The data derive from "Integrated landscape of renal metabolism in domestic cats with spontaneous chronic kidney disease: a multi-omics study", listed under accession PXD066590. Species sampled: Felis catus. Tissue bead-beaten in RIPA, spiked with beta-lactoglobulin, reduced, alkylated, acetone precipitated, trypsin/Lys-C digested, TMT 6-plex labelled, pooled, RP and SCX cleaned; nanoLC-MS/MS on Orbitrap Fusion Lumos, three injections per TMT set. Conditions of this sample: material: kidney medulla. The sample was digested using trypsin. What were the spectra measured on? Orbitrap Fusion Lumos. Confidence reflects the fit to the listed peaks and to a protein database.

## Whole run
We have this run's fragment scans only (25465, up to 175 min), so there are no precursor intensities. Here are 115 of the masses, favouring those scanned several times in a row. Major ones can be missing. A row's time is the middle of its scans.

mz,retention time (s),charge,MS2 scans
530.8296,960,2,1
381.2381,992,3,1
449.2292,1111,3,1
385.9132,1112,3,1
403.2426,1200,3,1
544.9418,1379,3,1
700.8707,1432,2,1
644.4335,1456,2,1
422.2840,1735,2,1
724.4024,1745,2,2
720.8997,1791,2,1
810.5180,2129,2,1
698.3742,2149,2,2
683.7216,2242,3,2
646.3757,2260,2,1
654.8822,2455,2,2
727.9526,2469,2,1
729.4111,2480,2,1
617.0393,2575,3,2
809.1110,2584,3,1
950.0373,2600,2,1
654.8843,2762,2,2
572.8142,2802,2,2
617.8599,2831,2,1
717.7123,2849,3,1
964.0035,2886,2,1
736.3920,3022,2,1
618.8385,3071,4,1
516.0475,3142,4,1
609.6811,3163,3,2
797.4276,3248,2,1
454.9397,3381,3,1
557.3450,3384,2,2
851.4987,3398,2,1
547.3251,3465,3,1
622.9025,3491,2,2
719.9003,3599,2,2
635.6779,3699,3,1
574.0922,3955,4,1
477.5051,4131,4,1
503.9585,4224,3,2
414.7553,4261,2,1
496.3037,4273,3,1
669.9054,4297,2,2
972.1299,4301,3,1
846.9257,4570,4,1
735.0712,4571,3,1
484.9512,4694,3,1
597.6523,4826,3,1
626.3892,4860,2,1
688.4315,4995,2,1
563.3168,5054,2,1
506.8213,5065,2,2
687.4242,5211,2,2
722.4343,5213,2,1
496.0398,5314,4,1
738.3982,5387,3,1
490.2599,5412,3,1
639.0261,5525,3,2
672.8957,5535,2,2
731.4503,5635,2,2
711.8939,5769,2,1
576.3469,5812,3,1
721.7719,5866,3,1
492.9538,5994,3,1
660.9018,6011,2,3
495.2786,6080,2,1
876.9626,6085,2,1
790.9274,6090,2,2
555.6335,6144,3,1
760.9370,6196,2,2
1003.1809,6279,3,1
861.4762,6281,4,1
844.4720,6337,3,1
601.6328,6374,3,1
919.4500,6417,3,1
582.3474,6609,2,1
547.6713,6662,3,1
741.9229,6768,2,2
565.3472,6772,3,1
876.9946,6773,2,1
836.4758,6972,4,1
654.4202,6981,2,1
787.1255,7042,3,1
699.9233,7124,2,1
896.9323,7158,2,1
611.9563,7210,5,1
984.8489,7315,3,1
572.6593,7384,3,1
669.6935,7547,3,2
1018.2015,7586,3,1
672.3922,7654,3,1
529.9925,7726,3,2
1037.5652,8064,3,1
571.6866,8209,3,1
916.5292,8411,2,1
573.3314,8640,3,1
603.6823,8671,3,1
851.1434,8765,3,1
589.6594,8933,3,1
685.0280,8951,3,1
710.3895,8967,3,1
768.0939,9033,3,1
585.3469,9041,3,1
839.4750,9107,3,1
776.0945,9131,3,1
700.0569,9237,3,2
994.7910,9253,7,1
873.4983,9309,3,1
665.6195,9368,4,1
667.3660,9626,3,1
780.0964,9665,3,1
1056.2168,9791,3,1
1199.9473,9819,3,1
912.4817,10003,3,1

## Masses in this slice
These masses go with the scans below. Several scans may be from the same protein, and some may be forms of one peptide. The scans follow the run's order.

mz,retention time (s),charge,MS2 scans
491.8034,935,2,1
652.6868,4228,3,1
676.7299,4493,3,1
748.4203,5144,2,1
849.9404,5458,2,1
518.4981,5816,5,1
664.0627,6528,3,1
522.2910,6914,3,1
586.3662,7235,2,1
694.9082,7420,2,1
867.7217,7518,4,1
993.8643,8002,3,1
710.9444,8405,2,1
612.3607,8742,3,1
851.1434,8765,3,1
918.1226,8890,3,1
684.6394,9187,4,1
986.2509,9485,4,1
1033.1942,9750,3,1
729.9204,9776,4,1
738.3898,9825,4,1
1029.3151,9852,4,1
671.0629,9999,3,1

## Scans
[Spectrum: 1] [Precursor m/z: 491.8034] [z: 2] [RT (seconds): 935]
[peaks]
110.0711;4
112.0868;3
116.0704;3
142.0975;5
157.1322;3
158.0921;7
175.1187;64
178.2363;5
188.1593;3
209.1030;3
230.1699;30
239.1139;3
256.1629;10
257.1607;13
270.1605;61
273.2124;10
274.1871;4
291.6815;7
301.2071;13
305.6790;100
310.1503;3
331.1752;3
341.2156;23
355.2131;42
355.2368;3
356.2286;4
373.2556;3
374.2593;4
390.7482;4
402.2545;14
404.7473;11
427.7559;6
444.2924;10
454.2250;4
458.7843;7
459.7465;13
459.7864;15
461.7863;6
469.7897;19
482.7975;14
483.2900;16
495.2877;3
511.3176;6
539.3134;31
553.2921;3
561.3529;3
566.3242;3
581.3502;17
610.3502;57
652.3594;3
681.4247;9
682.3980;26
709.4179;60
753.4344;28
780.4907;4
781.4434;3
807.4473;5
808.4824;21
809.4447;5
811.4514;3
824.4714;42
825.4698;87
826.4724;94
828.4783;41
Putative peptide: (tmt)-ATHAVVR (prob. 99%)
Annotation:
305.6790,b(4)^2
175.1187,y(1)
709.4179,b(5)
610.3502,b(4)
355.2131,b(5)^2
539.3134,b(3)
230.1699,whole tag
682.3980,y(6)
808.4824,b(6)
581.3502,y(5)
483.2900,p-17^2
402.2545,b(2)
482.7975,p-18^2
301.2071,b(1)
257.1607,y(2)-17
404.7473,b(6)^2
444.2924,y(4)
273.2124,a(1)
681.4247,a(5)
158.0921,y(1)-17
511.3176,a(3)
110.0711,immonium H
780.4907,a(6)
356.2286,y(3)-17
274.1871,y(2)
374.2593,a(2)
373.2556,y(3)
310.1503,THA internal
112.0868,immonium R-17
239.1139,TH internal
209.1030,HA internal

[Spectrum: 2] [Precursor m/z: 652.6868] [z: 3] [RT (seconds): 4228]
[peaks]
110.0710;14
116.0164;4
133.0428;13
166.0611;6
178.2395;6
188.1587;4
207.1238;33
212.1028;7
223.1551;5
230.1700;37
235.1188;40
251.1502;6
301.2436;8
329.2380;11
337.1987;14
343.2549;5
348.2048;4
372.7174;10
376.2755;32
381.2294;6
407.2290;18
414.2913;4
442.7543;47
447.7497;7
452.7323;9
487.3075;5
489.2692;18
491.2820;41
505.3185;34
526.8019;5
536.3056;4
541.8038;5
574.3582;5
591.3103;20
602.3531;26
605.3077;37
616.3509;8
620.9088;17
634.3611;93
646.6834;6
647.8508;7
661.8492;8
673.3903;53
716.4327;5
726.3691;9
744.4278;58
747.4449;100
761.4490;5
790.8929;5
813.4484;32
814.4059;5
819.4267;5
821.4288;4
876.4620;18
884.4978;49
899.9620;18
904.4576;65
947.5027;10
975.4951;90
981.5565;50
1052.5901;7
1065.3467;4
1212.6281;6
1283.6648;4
Putative peptide: (tmt)-VC(cam)LAAC(cam)APHLEEK(tmt) (prob. 99%)
Annotation:
747.4449,y(4)
634.3611,y(3)
975.4951,b(7)
904.4576,b(6)
744.4278,b(5)
673.3903,b(4)
981.5565,y(6)
884.4978,y(5)
442.7543,y(5)^2
491.2820,y(6)^2
235.1188,PH internal
230.1700,whole tag
605.3077,b(9)^2
505.3185,y(2)
207.1238,PH-28 internal
376.2755,y(1)
602.3531,b(3)
489.2692,b(2)
876.4620,a(6)
110.0710,immonium H
133.0428,immonium C(cam)
329.2380,b(1)
947.5027,a(7)
726.3691,b(11)^2
301.2436,a(1)
616.3509,y(3)-18
661.8492,b(10)^2
1052.5901,y(7)
251.1502,HL internal
1212.6281,y(8)
646.6834,p-18^3
487.3075,y(2)-18
574.3582,a(3)
814.4059,y(12)^2
526.8019,y(7)^2
223.1551,HL-28 internal
716.4327,a(5)
790.8929,b(12)^2
1283.6648,y(9)
348.2048,PHL internal

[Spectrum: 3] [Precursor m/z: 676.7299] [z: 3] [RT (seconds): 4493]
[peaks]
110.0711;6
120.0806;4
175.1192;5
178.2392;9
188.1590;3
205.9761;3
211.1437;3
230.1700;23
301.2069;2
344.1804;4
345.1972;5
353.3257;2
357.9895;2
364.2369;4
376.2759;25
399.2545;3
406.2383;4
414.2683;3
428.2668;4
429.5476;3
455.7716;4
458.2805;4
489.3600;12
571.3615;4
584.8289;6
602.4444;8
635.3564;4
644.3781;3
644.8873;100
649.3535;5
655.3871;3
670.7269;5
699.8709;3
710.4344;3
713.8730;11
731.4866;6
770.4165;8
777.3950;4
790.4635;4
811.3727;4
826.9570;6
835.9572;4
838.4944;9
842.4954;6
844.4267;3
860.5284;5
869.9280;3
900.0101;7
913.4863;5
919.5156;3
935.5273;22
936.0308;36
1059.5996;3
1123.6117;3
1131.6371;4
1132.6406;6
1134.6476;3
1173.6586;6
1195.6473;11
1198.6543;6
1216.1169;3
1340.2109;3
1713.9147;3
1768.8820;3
Putative peptide: (tmt)-DIIRQPSEEEIIK(tmt) (prob. 99%)
Annotation:
376.2759,y(1)
230.1700,whole tag
489.3600,y(2)
713.8730,b(10)^2
838.4944,b(5)-17
602.4444,y(3)
770.4165,b(11)^2
842.4954,y(12)^2
826.9570,b(12)^2
584.8289,b(8)^2
731.4866,y(4)
1173.6586,y(8)
670.7269,p-18^3
860.5284,y(5)
649.3535,b(9)^2
345.1972,b(1)
428.2668,b(5)^2
458.2805,b(2)
571.3615,b(3)
364.2369,b(4)^2
710.4344,b(4)-17

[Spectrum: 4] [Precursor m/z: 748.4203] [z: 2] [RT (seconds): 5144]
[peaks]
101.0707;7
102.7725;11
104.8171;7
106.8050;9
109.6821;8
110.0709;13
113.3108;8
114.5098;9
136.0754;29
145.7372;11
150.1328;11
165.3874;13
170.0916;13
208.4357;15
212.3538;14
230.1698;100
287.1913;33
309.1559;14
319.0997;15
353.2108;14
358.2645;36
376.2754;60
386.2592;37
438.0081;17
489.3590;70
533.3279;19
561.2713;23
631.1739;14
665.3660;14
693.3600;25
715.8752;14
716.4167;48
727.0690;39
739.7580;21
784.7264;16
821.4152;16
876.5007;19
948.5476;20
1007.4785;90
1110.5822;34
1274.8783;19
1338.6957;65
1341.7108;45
Putative peptide: (tmt)-GVFC(cam)AGADLK(tmt) (prob. 99%)
Annotation:
230.1698,whole tag
1007.4785,b(8)
489.3590,y(2)
376.2754,y(1)
386.2592,b(2)
358.2645,a(2)
1110.5822,y(8)
287.1913,b(1)
693.3600,b(4)
533.3279,b(3)
821.4152,b(6)
665.3660,a(4)

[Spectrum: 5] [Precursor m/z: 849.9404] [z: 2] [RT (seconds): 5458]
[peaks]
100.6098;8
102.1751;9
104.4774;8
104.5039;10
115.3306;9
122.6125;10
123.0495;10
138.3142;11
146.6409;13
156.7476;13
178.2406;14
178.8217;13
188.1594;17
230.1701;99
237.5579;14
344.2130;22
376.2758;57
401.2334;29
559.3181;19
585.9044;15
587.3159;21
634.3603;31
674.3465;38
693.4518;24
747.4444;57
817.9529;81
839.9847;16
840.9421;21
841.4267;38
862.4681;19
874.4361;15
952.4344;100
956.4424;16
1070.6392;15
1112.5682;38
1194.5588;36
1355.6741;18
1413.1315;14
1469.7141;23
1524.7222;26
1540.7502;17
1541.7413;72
Putative peptide: (tmt)-NGWSYDIEEK(tmt) (prob. 99%)
Annotation:
952.4344,b(6)
230.1701,whole tag
376.2758,y(1)
747.4444,y(4)
674.3465,b(4)
841.4267,p-17^2
1112.5682,y(7)
1194.5588,b(8)
634.3603,y(3)
401.2334,b(2)
344.2130,b(1)
840.9421,p-18^2
587.3159,b(3)
559.3181,a(3)
862.4681,y(5)
1355.6741,y(9)

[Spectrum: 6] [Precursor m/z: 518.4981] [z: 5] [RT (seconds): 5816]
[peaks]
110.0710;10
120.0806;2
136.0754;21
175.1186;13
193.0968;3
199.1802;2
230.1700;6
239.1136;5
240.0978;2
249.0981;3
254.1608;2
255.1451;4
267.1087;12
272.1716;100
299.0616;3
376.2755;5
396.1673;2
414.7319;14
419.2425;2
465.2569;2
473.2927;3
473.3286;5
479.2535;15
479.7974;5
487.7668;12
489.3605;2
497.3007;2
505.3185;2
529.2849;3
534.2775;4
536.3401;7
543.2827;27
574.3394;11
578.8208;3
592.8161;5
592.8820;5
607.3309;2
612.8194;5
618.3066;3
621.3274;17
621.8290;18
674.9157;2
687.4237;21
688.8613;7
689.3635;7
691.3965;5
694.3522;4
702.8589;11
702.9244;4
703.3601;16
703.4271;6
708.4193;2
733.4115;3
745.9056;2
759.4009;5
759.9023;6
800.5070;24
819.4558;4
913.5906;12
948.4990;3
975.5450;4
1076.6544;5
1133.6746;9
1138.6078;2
Putative peptide: HEFGK(tmt)EQVGYLLLTK(tmt)DPR (prob. 99%)
Annotation:
272.1716,y(2)
543.2827,b(7)^2
136.0754,immonium Y
687.4237,LTK(tmt)D internal
621.8290,b(9)^2 isotope
621.3274,b(9)^2
703.3601,b(10)^2 isotope
479.2535,b(6)^2
414.7319,b(5)^2
175.1186,y(1)
267.1087,b(2)
702.8589,b(10)^2
574.3394,TK(tmt)D internal
110.0710,immonium H
536.3401,y(7)^2
230.1700,whole tag
759.9023,b(11)^2 isotope
703.4271,y(10)^2 isotope
592.8820,y(8)^2
239.1136,a(2)
612.8194,b(9)-17^2
759.4009,b(11)^2
479.7974,y(6)^2
592.8161,b(8)^2
691.3965,EFGK(tmt) internal
255.1451,y(2)-17
702.9244,y(10)^2
534.2775,b(7)-18^2
694.3522,b(10)-17^2
473.2927,K(tmt)D internal
249.0981,b(2)-18
120.0806,immonium F
396.1673,b(3)-18
254.1608,y(2)-18

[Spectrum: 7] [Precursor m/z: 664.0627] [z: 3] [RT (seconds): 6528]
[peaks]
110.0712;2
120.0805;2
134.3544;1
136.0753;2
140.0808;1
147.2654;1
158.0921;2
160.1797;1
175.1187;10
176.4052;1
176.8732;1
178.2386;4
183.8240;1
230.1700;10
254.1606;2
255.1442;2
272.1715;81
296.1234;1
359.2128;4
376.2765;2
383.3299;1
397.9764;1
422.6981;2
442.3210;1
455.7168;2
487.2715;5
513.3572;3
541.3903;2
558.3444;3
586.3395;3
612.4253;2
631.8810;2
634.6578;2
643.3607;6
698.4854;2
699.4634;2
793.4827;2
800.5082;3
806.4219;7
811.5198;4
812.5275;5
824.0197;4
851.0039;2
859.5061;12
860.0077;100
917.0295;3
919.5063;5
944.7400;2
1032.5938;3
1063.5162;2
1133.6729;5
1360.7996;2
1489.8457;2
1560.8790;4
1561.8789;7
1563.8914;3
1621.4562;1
Putative peptide: (tmt)-EQVGYLLLTK(tmt)DPR (prob. 99%)
Annotation:
860.0077,b(11)^2
272.1715,y(2)
230.1700,whole tag
175.1187,y(1)
806.4219,b(5)
643.3607,b(4)
919.5063,b(6)
487.2715,b(2)
359.2128,b(1)
1032.5938,b(7)
586.3395,b(3)
558.3444,a(3)
255.1442,y(2)-17
851.0039,b(11)-18^2
136.0753,immonium Y
793.4827,b(10)-18^2
254.1606,y(2)-18
158.0921,y(1)-17

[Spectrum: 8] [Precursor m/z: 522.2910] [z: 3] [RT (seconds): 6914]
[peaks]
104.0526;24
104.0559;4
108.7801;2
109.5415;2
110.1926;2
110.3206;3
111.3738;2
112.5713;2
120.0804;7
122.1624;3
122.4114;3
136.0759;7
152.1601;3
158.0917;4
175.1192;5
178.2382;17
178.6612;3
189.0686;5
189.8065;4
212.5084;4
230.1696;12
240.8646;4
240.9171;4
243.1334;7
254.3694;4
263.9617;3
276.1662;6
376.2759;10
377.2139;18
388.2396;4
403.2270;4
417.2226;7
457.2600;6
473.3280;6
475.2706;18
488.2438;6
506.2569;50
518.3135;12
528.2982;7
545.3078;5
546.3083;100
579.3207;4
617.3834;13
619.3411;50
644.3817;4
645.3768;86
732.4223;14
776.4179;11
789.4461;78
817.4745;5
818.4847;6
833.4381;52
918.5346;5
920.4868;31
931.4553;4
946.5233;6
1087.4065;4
Putative peptide: (tmt)-ASSAVMGLIETTR (prob. 99%)
Annotation:
546.3083,b(4)
645.3768,b(5)
789.4461,y(7)
833.4381,b(7)
619.3411,y(5)
506.2569,y(4)
920.4868,y(8)
104.0526,immonium M
377.2139,y(3)
475.2706,b(3)
732.4223,y(6)
617.3834,a(5)
518.3135,a(4)
230.1696,whole tag
776.4179,b(6)
243.1334,IE internal
528.2982,b(4)-18
946.5233,b(8)
276.1662,y(2)
488.2438,y(4)-18
457.2600,b(3)-18
189.0686,MG internal
175.1192,y(1)
388.2396,b(2)
158.0917,y(1)-17

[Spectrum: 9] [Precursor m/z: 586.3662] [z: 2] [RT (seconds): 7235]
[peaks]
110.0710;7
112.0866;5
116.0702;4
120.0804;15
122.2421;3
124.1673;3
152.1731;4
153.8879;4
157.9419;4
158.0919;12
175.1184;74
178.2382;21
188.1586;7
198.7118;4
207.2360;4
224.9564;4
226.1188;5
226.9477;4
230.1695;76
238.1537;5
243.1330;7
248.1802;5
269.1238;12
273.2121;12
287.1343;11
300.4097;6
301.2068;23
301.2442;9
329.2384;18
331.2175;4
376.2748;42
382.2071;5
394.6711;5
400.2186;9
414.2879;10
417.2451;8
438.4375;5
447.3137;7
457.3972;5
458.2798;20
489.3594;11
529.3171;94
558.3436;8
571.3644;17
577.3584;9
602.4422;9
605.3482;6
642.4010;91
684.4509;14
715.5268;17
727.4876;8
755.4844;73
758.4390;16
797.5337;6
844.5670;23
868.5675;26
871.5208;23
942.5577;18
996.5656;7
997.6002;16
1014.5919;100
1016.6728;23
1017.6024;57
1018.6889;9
Putative peptide: (tmt)-ALDIILER (prob. 99%)
Annotation:
529.3171,b(3)
642.4010,b(4)
230.1695,whole tag
175.1184,y(1)
755.4844,b(5)
868.5675,b(6)
871.5208,y(7)
301.2068,b(1)
758.4390,y(6)
273.2121,a(1)
158.0919,y(1)-17
287.1343,y(2)-17
414.2879,b(2)
577.3584,p-18^2
400.2186,y(3)-17
417.2451,y(3)
727.4876,a(5)
243.1330,LE internal
112.0866,immonium R-17

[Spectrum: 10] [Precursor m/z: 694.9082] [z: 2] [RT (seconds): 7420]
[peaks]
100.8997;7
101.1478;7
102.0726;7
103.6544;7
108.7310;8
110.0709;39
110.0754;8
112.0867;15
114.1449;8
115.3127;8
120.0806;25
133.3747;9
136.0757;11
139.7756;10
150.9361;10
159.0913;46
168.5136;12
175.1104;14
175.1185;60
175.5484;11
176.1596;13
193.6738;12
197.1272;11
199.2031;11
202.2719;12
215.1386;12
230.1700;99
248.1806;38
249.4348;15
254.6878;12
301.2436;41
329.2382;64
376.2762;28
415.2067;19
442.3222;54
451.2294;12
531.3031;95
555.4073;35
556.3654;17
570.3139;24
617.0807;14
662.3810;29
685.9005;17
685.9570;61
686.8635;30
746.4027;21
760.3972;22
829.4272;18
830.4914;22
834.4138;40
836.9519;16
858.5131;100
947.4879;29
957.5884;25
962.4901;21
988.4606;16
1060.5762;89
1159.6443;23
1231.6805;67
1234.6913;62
Putative peptide: (tmt)-VLISTDVWAR (prob. 99%)
Annotation:
858.5131,b(6)
230.1700,whole tag
531.3031,y(4)
1060.5762,y(9)
329.2382,b(1)
175.1185,y(1)
442.3222,b(2)
159.0913,immonium W
301.2436,a(1)
834.4138,y(7)
555.4073,b(3)
947.4879,y(8)
957.5884,b(7)
415.2067,y(3)-17
685.9005,p-18^2
112.0867,immonium R-17

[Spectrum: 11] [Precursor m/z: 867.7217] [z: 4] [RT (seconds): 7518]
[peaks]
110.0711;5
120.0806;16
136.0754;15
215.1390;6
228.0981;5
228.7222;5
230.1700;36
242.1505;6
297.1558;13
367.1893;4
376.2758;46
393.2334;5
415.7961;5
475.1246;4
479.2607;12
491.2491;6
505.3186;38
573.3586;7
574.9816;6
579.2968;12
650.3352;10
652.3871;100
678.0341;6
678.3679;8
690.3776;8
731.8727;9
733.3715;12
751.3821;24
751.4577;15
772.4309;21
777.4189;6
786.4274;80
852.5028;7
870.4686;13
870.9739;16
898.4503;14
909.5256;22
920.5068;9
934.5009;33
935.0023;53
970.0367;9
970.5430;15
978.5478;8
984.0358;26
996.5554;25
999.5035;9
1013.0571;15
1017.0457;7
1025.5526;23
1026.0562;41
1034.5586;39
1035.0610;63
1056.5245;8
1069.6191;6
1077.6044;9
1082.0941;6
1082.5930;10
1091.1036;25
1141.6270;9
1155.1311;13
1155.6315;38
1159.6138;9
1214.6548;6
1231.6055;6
Putative peptide: (tmt)-YGEATFTGTGK(tmt)PAQVTIQYSGTVFEK(tmt) (prob. 99%)
Annotation:
652.3871,y(3)
786.4274,b(11)^2
1035.0610,b(16)^2 isotope
935.0023,b(14)^2 isotope
376.2758,y(1)
1026.0562,b(16)-18^2 isotope
1034.5586,b(16)^2
505.3186,y(2)
230.1700,whole tag
934.5009,b(14)^2
984.0358,b(15)^2
996.5554,y(7)
1091.1036,b(17)^2
751.3821,b(5)
1025.5526,b(16)-18^2
909.5256,y(6)
870.9739,b(13)^2 isotope
120.0806,immonium F
136.0754,immonium Y
751.4577,y(4)
898.4503,b(6)
870.4686,b(13)^2
1155.1311,b(18)^2
297.1558,PAQ internal
579.2968,b(3)
733.3715,b(5)-18
650.3352,b(4)
1082.5930,b(17)-17^2
1159.6138,y(8)
999.5035,b(7)
1056.5245,b(8)
978.5478,y(7)-18
852.5028,y(5)
573.3586,GTGK(tmt) internal
777.4189,b(11)-18^2
1082.0941,b(17)-18^2
215.1390,TI internal
242.1505,IQ internal
393.2334,b(1)

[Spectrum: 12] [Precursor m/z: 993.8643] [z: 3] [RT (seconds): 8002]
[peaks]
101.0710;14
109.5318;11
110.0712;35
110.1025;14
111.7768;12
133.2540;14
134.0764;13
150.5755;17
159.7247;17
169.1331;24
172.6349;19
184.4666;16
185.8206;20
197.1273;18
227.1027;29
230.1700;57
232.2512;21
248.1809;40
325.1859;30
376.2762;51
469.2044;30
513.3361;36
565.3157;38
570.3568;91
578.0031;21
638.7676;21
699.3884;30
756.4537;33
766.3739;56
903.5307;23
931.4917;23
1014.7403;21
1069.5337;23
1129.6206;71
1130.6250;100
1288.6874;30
Putative peptide: unknown

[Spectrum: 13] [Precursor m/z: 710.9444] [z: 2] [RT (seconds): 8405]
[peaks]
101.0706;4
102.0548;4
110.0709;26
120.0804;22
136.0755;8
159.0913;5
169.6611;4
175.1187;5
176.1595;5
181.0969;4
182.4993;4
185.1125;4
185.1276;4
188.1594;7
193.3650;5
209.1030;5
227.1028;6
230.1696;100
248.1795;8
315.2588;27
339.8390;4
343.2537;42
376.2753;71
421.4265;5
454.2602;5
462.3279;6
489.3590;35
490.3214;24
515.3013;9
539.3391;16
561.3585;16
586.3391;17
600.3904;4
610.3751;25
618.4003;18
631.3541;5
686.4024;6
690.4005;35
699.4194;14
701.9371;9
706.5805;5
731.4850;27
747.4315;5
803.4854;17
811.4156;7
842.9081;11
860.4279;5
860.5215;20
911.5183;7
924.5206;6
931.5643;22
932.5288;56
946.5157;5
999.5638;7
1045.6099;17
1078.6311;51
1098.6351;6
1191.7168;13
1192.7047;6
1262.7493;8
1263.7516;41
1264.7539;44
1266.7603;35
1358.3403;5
Putative peptide: (tmt)-LFAELEIK(tmt) (prob. 99%)
Annotation:
230.1696,whole tag
376.2753,y(1)
932.5288,b(6)
1078.6311,y(7)
343.2537,b(1)
489.3590,y(2)
690.4005,b(4)
731.4850,y(4)
315.2588,a(1)
490.3214,b(2)
931.5643,y(6)
120.0804,immonium F
860.5215,y(5)
618.4003,y(3)
1045.6099,b(7)
803.4854,b(5)
561.3585,b(3)
701.9371,p-18^2
462.3279,a(2)
600.3904,y(3)-18
102.0548,immonium E

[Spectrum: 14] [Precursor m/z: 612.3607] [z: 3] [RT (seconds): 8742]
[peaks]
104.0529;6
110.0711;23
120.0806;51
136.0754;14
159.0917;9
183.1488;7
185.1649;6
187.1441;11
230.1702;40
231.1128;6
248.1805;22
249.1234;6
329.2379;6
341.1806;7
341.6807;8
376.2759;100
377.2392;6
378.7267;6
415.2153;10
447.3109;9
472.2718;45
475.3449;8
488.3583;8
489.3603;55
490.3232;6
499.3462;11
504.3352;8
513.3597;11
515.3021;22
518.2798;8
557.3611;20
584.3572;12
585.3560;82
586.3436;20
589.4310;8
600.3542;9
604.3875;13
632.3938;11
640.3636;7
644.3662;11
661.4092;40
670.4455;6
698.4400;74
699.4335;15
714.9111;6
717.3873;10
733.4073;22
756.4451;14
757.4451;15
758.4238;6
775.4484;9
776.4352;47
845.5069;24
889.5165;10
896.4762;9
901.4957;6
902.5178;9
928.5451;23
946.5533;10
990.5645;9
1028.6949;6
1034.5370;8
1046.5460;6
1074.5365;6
Putative peptide: (tmt)-AGNILFTLDGDIK(tmt) (prob. 99%)
Annotation:
376.2759,y(1)
585.3560,b(4)
698.4400,b(5)
489.3603,y(2)
120.0806,immonium F
776.4352,y(5)
472.2718,b(3)
230.1702,whole tag
661.4092,y(4)
845.5069,b(6)
928.5451,b(7)-18
557.3611,a(4)
604.3875,y(3)
946.5533,b(7)
889.5165,y(6)
990.5645,y(7)
758.4238,y(5)-18
249.1234,FT internal
670.4455,a(5)
231.1128,FT-18 internal

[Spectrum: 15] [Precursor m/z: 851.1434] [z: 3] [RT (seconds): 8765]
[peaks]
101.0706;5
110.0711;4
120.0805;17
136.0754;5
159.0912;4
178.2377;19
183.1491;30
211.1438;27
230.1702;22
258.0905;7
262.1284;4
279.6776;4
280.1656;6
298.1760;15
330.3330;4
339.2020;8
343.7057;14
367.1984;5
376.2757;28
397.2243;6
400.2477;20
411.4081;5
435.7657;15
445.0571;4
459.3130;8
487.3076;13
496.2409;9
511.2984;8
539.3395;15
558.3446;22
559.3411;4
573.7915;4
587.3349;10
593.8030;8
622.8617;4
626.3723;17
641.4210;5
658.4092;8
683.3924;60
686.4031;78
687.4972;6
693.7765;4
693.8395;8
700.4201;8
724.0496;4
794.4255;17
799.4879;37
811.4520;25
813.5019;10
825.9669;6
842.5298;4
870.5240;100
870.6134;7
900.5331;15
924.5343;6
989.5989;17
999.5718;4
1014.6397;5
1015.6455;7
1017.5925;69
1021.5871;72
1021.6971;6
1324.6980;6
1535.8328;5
Putative peptide: (tmt)-SGLAQLAFPLSSEPIQGSYK(tmt) (prob. 99%)
Annotation:
870.5240,b(7)
686.4031,b(5)
1021.5871,y(7)
1017.5925,b(8)
683.3924,y(4)
799.4879,b(6)
183.1491,PL-28 internal
376.2757,y(1)
211.1438,PL internal
811.4520,y(5)
230.1702,whole tag
558.3446,b(4)
794.4255,y(5)-17
626.3723,y(3)
120.0805,immonium F
989.5989,a(8)
539.3395,y(2)
298.1760,PLS internal
487.3076,b(3)
459.3130,a(3)
658.4092,a(5)
339.2020,PIQ internal
511.2984,y(7)^2
280.1656,PLS-18 internal
397.2243,y(5)-18^2
1324.6980,y(10)
924.5343,y(6)
136.0754,immonium Y
101.0706,immonium Q
842.5298,a(7)

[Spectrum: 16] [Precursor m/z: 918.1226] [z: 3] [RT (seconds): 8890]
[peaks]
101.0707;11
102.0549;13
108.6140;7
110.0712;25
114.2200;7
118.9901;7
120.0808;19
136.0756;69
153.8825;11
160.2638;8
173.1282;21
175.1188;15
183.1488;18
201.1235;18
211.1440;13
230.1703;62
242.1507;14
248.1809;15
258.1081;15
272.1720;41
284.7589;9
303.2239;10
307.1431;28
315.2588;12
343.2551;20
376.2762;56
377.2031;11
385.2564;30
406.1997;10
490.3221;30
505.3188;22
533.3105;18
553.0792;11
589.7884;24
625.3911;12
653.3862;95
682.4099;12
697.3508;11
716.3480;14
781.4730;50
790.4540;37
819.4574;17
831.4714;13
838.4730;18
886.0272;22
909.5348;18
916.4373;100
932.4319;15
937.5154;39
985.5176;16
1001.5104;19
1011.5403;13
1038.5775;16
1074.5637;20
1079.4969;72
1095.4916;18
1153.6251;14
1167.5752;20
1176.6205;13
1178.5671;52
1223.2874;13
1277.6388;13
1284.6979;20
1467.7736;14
Putative peptide: (tmt)-LFYPC(cam)QESEETTEQPLWIPR (prob. 99%)
Annotation:
653.3862,b(3)
136.0756,immonium Y
230.1703,whole tag
781.4730,y(6)
272.1720,y(2)
385.2564,y(3)
490.3221,b(2)
1167.5752,b(7)
343.2551,b(1)
120.0808,immonium F
909.5348,y(7)
1038.5775,y(8)
175.1188,y(1)
102.0549,immonium E
315.2588,a(1)
625.3911,a(3)
101.0707,immonium Q

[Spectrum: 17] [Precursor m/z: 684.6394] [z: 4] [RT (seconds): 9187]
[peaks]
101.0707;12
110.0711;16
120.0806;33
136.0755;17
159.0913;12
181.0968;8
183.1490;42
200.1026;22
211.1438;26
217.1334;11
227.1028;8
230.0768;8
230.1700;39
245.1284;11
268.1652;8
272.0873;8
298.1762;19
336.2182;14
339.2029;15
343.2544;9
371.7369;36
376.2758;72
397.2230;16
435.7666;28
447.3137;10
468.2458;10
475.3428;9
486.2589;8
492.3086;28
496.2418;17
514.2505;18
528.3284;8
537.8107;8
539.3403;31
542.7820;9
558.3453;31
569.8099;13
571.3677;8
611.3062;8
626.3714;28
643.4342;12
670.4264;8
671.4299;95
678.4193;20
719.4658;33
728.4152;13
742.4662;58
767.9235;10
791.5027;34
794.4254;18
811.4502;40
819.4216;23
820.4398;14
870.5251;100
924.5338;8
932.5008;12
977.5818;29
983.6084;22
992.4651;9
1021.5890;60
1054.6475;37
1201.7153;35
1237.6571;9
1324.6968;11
Relative to scan 15, the neutral mass is about 184.12 Da heavier. Recurring here: scan 15's y(1), y(2), y(3), y(5), y(6), y(7) and y(10). Shifted by that mass: that scan's b(3) to 671.4299 (b(5) here), b(4) to 742.4662 (b(6) here), b(5) to 870.5251 (b(7) here), b(6) to 983.6084 (b(8) here), b(7) to 1054.6475 (b(9) here).
Putative peptide: (tmt)-LASGLAQLAFPLSSEPIQGSYK(tmt) (prob. 99%)
Annotation:
870.5251,b(7)
671.4299,b(5)
376.2758,y(1)
1021.5890,y(7)
742.4662,b(6)
183.1490,PL-28 internal
811.4502,y(5)
230.1700,whole tag
1054.6475,b(9)
1201.7153,b(10)
120.0806,immonium F
558.3453,b(4)
539.3403,y(2)
626.3714,y(3)
211.1438,PL internal
200.1026,AQ internal
983.6084,b(8)
298.1762,PLS internal
794.4254,y(5)-17
514.2505,PLSSE internal
136.0755,immonium Y
397.2230,y(5)-18^2
339.2029,PIQ internal
643.4342,a(5)
101.0707,immonium Q
1324.6968,y(10)
217.1334,FP-28 internal
245.1284,FP internal
767.9235,y(12)^2
468.2458,EPIQ internal
1237.6571,y(9)
343.2544,b(1)
611.3062,PLSSEP internal
924.5338,y(6)
227.1028,EP internal

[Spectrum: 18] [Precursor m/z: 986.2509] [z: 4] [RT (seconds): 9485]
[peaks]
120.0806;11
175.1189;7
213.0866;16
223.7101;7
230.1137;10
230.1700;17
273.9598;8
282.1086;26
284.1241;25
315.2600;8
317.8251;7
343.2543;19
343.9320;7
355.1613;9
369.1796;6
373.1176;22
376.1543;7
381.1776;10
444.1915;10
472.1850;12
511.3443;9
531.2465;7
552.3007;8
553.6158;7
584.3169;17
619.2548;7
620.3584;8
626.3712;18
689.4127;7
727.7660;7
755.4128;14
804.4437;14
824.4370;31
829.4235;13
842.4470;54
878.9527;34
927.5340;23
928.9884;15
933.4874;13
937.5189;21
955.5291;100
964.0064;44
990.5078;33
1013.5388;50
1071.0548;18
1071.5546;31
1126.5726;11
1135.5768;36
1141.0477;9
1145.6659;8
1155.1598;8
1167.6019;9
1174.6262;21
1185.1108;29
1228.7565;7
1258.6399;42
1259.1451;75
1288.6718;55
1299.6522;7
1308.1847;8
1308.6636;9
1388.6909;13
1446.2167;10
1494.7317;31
Putative peptide: (tmt)-LPADESLPDC(cam)VFVEDVAVVC(cam)EETALITRPGAPSR (prob. 99%)
Annotation:
955.5291,b(7)
1259.1451,y(23)^2 isotope
842.4470,b(6)
1013.5388,y(19)^2
964.0064,y(18)^2
1258.6399,y(23)^2
1135.5768,y(21)^2
878.9527,y(16)^2
1071.5546,y(20)^2 isotope
824.4370,b(6)-18
1185.1108,y(22)^2
284.1241,PAD internal
927.5340,a(7)
373.1176,PDC(cam) internal
937.5189,b(7)-18
343.2543,b(1)
1071.0548,y(20)^2
626.3712,b(4)
230.1700,whole tag
584.3169,y(6)
213.0866,PD internal
755.4128,b(5)
829.4235,y(15)^2
472.1850,PDC(cam)V internal
120.0806,immonium F
1126.5726,y(21)-18^2
1167.6019,b(9)
511.3443,b(3)
315.2600,a(1)
620.3584,y(12)^2
1308.1847,y(24)^2
619.2548,PDC(cam)VF internal
175.1189,y(1)

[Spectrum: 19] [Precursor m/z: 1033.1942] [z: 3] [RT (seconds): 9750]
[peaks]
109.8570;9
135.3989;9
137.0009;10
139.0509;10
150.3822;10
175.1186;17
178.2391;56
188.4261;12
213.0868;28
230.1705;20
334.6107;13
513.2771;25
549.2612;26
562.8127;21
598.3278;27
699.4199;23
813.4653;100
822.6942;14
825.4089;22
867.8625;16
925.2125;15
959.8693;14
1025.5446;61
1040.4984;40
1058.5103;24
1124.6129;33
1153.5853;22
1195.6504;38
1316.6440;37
Putative peptide: no peptide assigned

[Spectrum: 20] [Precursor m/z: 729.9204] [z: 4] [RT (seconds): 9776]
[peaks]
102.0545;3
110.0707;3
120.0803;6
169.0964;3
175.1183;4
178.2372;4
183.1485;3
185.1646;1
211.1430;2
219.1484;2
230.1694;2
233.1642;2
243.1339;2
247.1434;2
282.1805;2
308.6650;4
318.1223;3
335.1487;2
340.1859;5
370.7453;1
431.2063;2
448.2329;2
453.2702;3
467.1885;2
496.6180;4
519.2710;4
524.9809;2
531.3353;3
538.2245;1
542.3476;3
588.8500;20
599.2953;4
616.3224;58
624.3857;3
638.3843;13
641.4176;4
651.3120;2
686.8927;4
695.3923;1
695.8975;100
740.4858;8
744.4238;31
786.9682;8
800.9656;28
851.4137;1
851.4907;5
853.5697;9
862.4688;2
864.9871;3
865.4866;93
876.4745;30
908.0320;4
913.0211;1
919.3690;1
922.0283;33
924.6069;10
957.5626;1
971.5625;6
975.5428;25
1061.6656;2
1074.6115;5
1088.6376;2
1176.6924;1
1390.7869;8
Putative peptide: (tmt)-AQLVVIAHDVDPIELVVFLPALC(cam)R (prob. 99%)
Annotation:
695.8975,b(11)^2
865.4866,b(14)^2
616.3224,y(5)
922.0283,b(15)^2
744.4238,b(12)^2
876.4745,y(7)
800.9656,b(13)^2
975.5428,y(8)
588.8500,b(9)^2
638.3843,b(10)^2
924.6069,b(7)
853.5697,b(6)
740.4858,b(5)
1390.7869,b(11)
120.0803,immonium F
971.5625,b(16)^2
1074.6115,y(9)
340.1859,PIE internal
641.4176,b(4)
599.2953,y(5)-17
519.2710,y(4)
308.6650,y(5)^2
686.8927,b(11)-18^2
175.1183,y(1)
102.0545,immonium E
624.3857,b(4)-17
318.1223,y(2)-17
531.3353,b(8)^2
453.2702,PIEL internal
169.0964,PA internal
110.0707,immonium H
183.1485,PI-28 internal
542.3476,b(3)
467.1885,HDVD internal
448.2329,y(3)
282.1805,LPA internal
335.1487,y(2)
219.1484,VF-28 internal
211.1430,PI internal
247.1434,VF internal
1061.6656,b(8)
862.4688,y(15)-17^2
230.1694,whole tag
431.2063,y(3)-17
243.1339,IE internal
1176.6924,b(9)
913.0211,b(15)-18^2

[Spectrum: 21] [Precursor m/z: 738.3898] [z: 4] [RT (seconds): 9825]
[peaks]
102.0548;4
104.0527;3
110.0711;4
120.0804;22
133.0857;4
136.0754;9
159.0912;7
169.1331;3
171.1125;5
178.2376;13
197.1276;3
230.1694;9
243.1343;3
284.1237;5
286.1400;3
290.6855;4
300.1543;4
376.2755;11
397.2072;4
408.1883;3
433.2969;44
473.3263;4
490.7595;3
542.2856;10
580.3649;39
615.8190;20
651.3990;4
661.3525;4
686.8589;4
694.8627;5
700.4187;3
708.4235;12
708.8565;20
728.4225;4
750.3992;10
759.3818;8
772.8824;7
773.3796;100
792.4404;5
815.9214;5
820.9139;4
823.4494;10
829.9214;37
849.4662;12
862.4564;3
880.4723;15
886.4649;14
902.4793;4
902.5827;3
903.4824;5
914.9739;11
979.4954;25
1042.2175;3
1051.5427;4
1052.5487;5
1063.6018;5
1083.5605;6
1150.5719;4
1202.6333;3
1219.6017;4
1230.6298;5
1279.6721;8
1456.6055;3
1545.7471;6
Putative peptide: (tmt)-RDLNPEEFWEIIGELGDGAFGK(tmt) (prob. 99%)
Annotation:
773.3796,b(10)^2
433.2969,y(2)
580.3649,y(3)
829.9214,b(11)^2
979.4954,b(14)^2
120.0804,immonium F
615.8190,b(8)^2
708.8565,b(9)^2
880.4723,y(7)
886.4649,b(12)^2
708.4235,y(5)
376.2755,y(1)
914.9739,b(13)^2
542.2856,b(7)^2
823.4494,y(6)
230.1694,whole tag
159.0912,immonium W
1083.5605,b(7)
1545.7471,b(10)
171.1125,IG internal
1230.6298,b(8)
1150.5719,b(18)^2
820.9139,b(11)-18^2
102.0548,immonium E
728.4225,b(4)
651.3990,y(4)
290.6855,y(3)^2
300.1543,IGE internal
286.1400,LGD internal
1202.6333,a(8)
243.1343,EI internal
862.4564,y(7)-18

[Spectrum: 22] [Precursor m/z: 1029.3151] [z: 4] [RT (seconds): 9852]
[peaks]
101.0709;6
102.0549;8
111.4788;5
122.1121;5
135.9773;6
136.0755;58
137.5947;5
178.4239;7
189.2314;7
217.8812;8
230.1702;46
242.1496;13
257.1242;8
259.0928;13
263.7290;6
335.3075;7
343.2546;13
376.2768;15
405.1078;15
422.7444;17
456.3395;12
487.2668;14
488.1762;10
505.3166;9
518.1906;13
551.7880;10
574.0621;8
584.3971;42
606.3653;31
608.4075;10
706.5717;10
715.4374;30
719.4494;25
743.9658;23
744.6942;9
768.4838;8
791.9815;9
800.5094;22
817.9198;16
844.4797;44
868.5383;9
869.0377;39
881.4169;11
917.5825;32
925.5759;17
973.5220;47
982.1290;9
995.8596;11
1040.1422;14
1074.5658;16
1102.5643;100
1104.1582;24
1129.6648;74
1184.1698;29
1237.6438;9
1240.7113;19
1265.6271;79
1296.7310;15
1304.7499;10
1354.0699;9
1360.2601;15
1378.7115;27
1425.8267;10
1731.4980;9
Putative peptide: (tmt)-ILQMEEEYIQQLC(cam)EDIIHLK(tmt)PDVVITEK(tmt) (prob. 99%)
Annotation:
1102.5643,b(7)
1265.6271,b(8)
1129.6648,y(8)
136.0755,immonium Y
973.5220,b(6)
230.1702,whole tag
844.4797,b(5)
584.3971,b(3)
869.0377,y(11)^2
917.5825,y(6)
606.3653,y(3)
715.4374,b(4)
1184.1698,y(16)^2
1378.7115,b(9)
719.4494,y(4)
1104.1582,y(15)^2
743.9658,y(9)^2
800.5094,y(10)^2
1240.7113,y(17)^2
925.5759,y(12)^2
1074.5658,a(7)
376.2768,y(1)
405.1078,C(cam)ED internal
1360.2601,y(19)-17^2
259.0928,EE internal
242.1496,LQ internal
343.2546,b(1)
518.1906,QMEE internal
456.3395,b(2)
995.8596,b(20)^3
1304.7499,y(18)^2
608.4075,HLK(tmt) internal
982.1290,y(13)^2
505.3166,y(2)
257.1242,QQ internal
102.0549,immonium E
101.0709,immonium Q

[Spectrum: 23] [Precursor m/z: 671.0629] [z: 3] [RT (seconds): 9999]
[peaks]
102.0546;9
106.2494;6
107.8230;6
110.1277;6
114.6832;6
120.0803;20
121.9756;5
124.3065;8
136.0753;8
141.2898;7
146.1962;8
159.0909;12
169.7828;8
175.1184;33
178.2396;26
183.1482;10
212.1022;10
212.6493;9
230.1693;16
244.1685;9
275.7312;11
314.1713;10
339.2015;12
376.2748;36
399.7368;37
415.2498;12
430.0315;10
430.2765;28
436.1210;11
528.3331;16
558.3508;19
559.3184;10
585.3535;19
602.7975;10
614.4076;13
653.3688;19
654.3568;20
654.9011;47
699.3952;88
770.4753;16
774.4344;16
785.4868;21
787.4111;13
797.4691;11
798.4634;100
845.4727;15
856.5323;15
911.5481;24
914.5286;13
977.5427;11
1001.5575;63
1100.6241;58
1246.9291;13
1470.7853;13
Putative peptide: (tmt)-NALGNVLVSELLEALAR (prob. 99%)
Annotation:
798.4634,b(6)
699.3952,b(5)
1001.5575,y(9)
1100.6241,y(10)
175.1184,y(1)
430.2765,y(4)
911.5481,b(7)
785.4868,y(7)
585.3535,b(4)
528.3331,b(3)
230.1693,whole tag
914.5286,y(8)
415.2498,b(2)
314.1713,LEA internal
559.3184,y(5)
102.0546,immonium E

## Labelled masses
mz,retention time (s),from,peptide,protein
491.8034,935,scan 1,(tmt)-ATHAVVR,DDAH1
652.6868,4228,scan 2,(tmt)-VC(cam)LAAC(cam)APHLEEK(tmt),XYLB
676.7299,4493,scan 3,(tmt)-DIIRQPSEEEIIK(tmt),PEA15
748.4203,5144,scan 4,(tmt)-GVFC(cam)AGADLK(tmt),ECHDC2
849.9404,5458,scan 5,(tmt)-NGWSYDIEEK(tmt),NDUFS4
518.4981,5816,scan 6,HEFGK(tmt)EQVGYLLLTK(tmt)DPR,ORM1
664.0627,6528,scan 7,(tmt)-EQVGYLLLTK(tmt)DPR,ORM1
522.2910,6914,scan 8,(tmt)-ASSAVMGLIETTR,ECHDC2
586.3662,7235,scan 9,(tmt)-ALDIILER,XYLB
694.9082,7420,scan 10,(tmt)-VLISTDVWAR,EIF4A3
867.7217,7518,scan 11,(tmt)-YGEATFTGTGK(tmt)PAQVTIQYSGTVFEK(tmt),A2M
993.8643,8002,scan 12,no label,-
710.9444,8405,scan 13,(tmt)-LFAELEIK(tmt),DNAJC8
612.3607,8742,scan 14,(tmt)-AGNILFTLDGDIK(tmt),SLK
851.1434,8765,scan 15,(tmt)-SGLAQLAFPLSSEPIQGSYK(tmt),A2M
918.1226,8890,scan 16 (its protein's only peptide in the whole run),(tmt)-LFYPC(cam)QESEETTEQPLWIPR,PAFAH2 (rests on one peptide)
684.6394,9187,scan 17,(tmt)-LASGLAQLAFPLSSEPIQGSYK(tmt),A2M
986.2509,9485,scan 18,(tmt)-LPADESLPDC(cam)VFVEDVAVVC(cam)EETALITRPGAPSR,DDAH1
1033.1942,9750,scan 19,no label,-
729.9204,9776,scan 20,(tmt)-AQLVVIAHDVDPIELVVFLPALC(cam)R,RPL7A
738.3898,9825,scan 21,(tmt)-RDLNPEEFWEIIGELGDGAFGK(tmt),SLK
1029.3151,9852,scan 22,(tmt)-ILQMEEEYIQQLC(cam)EDIIHLK(tmt)PDVVITEK(tmt),CCT3
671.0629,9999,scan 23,(tmt)-NALGNVLVSELLEALAR,ECHDC2

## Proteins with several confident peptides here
- Scans 1 and 18: 2 peptides of Dimethylargininase (DDAH1, A0ABI7YPM5). These scans cover residues 13-19 and 65-98 of its 374 residues.
- Scans 2 and 9: 2 peptides of Xylulose kinase (XYLB, A0ABI7WP69). These scans cover residues 71-78 and 232-244 of its 553 residues.
- Scans 4, 8 and 23: 3 peptides of Enoyl-CoA hydratase domain containing 2 (ECHDC2, A0ABI7ZC36). These scans cover residues 58-74, 92-101 and 158-170 of its 297 residues.
- Scans 6 and 7: 2 peptides of Alpha-1-acid glycoprotein (ORM1, A0ABI7WZE4). These scans cover residues 109-126 of its 201 residues.
- Scans 11, 15 and 17: 3 peptides of Alpha-2-macroglobulin (A2M, A0ABI7YCN6). These scans cover residues 172-193 and 1254-1279 of its 1464 residues.
- Scans 14 and 21: 2 peptides of non-specific serine/threonine protein kinase (SLK, A0ABI7VZE5). These scans cover residues 26-47 and 158-170 of its 1241 residues.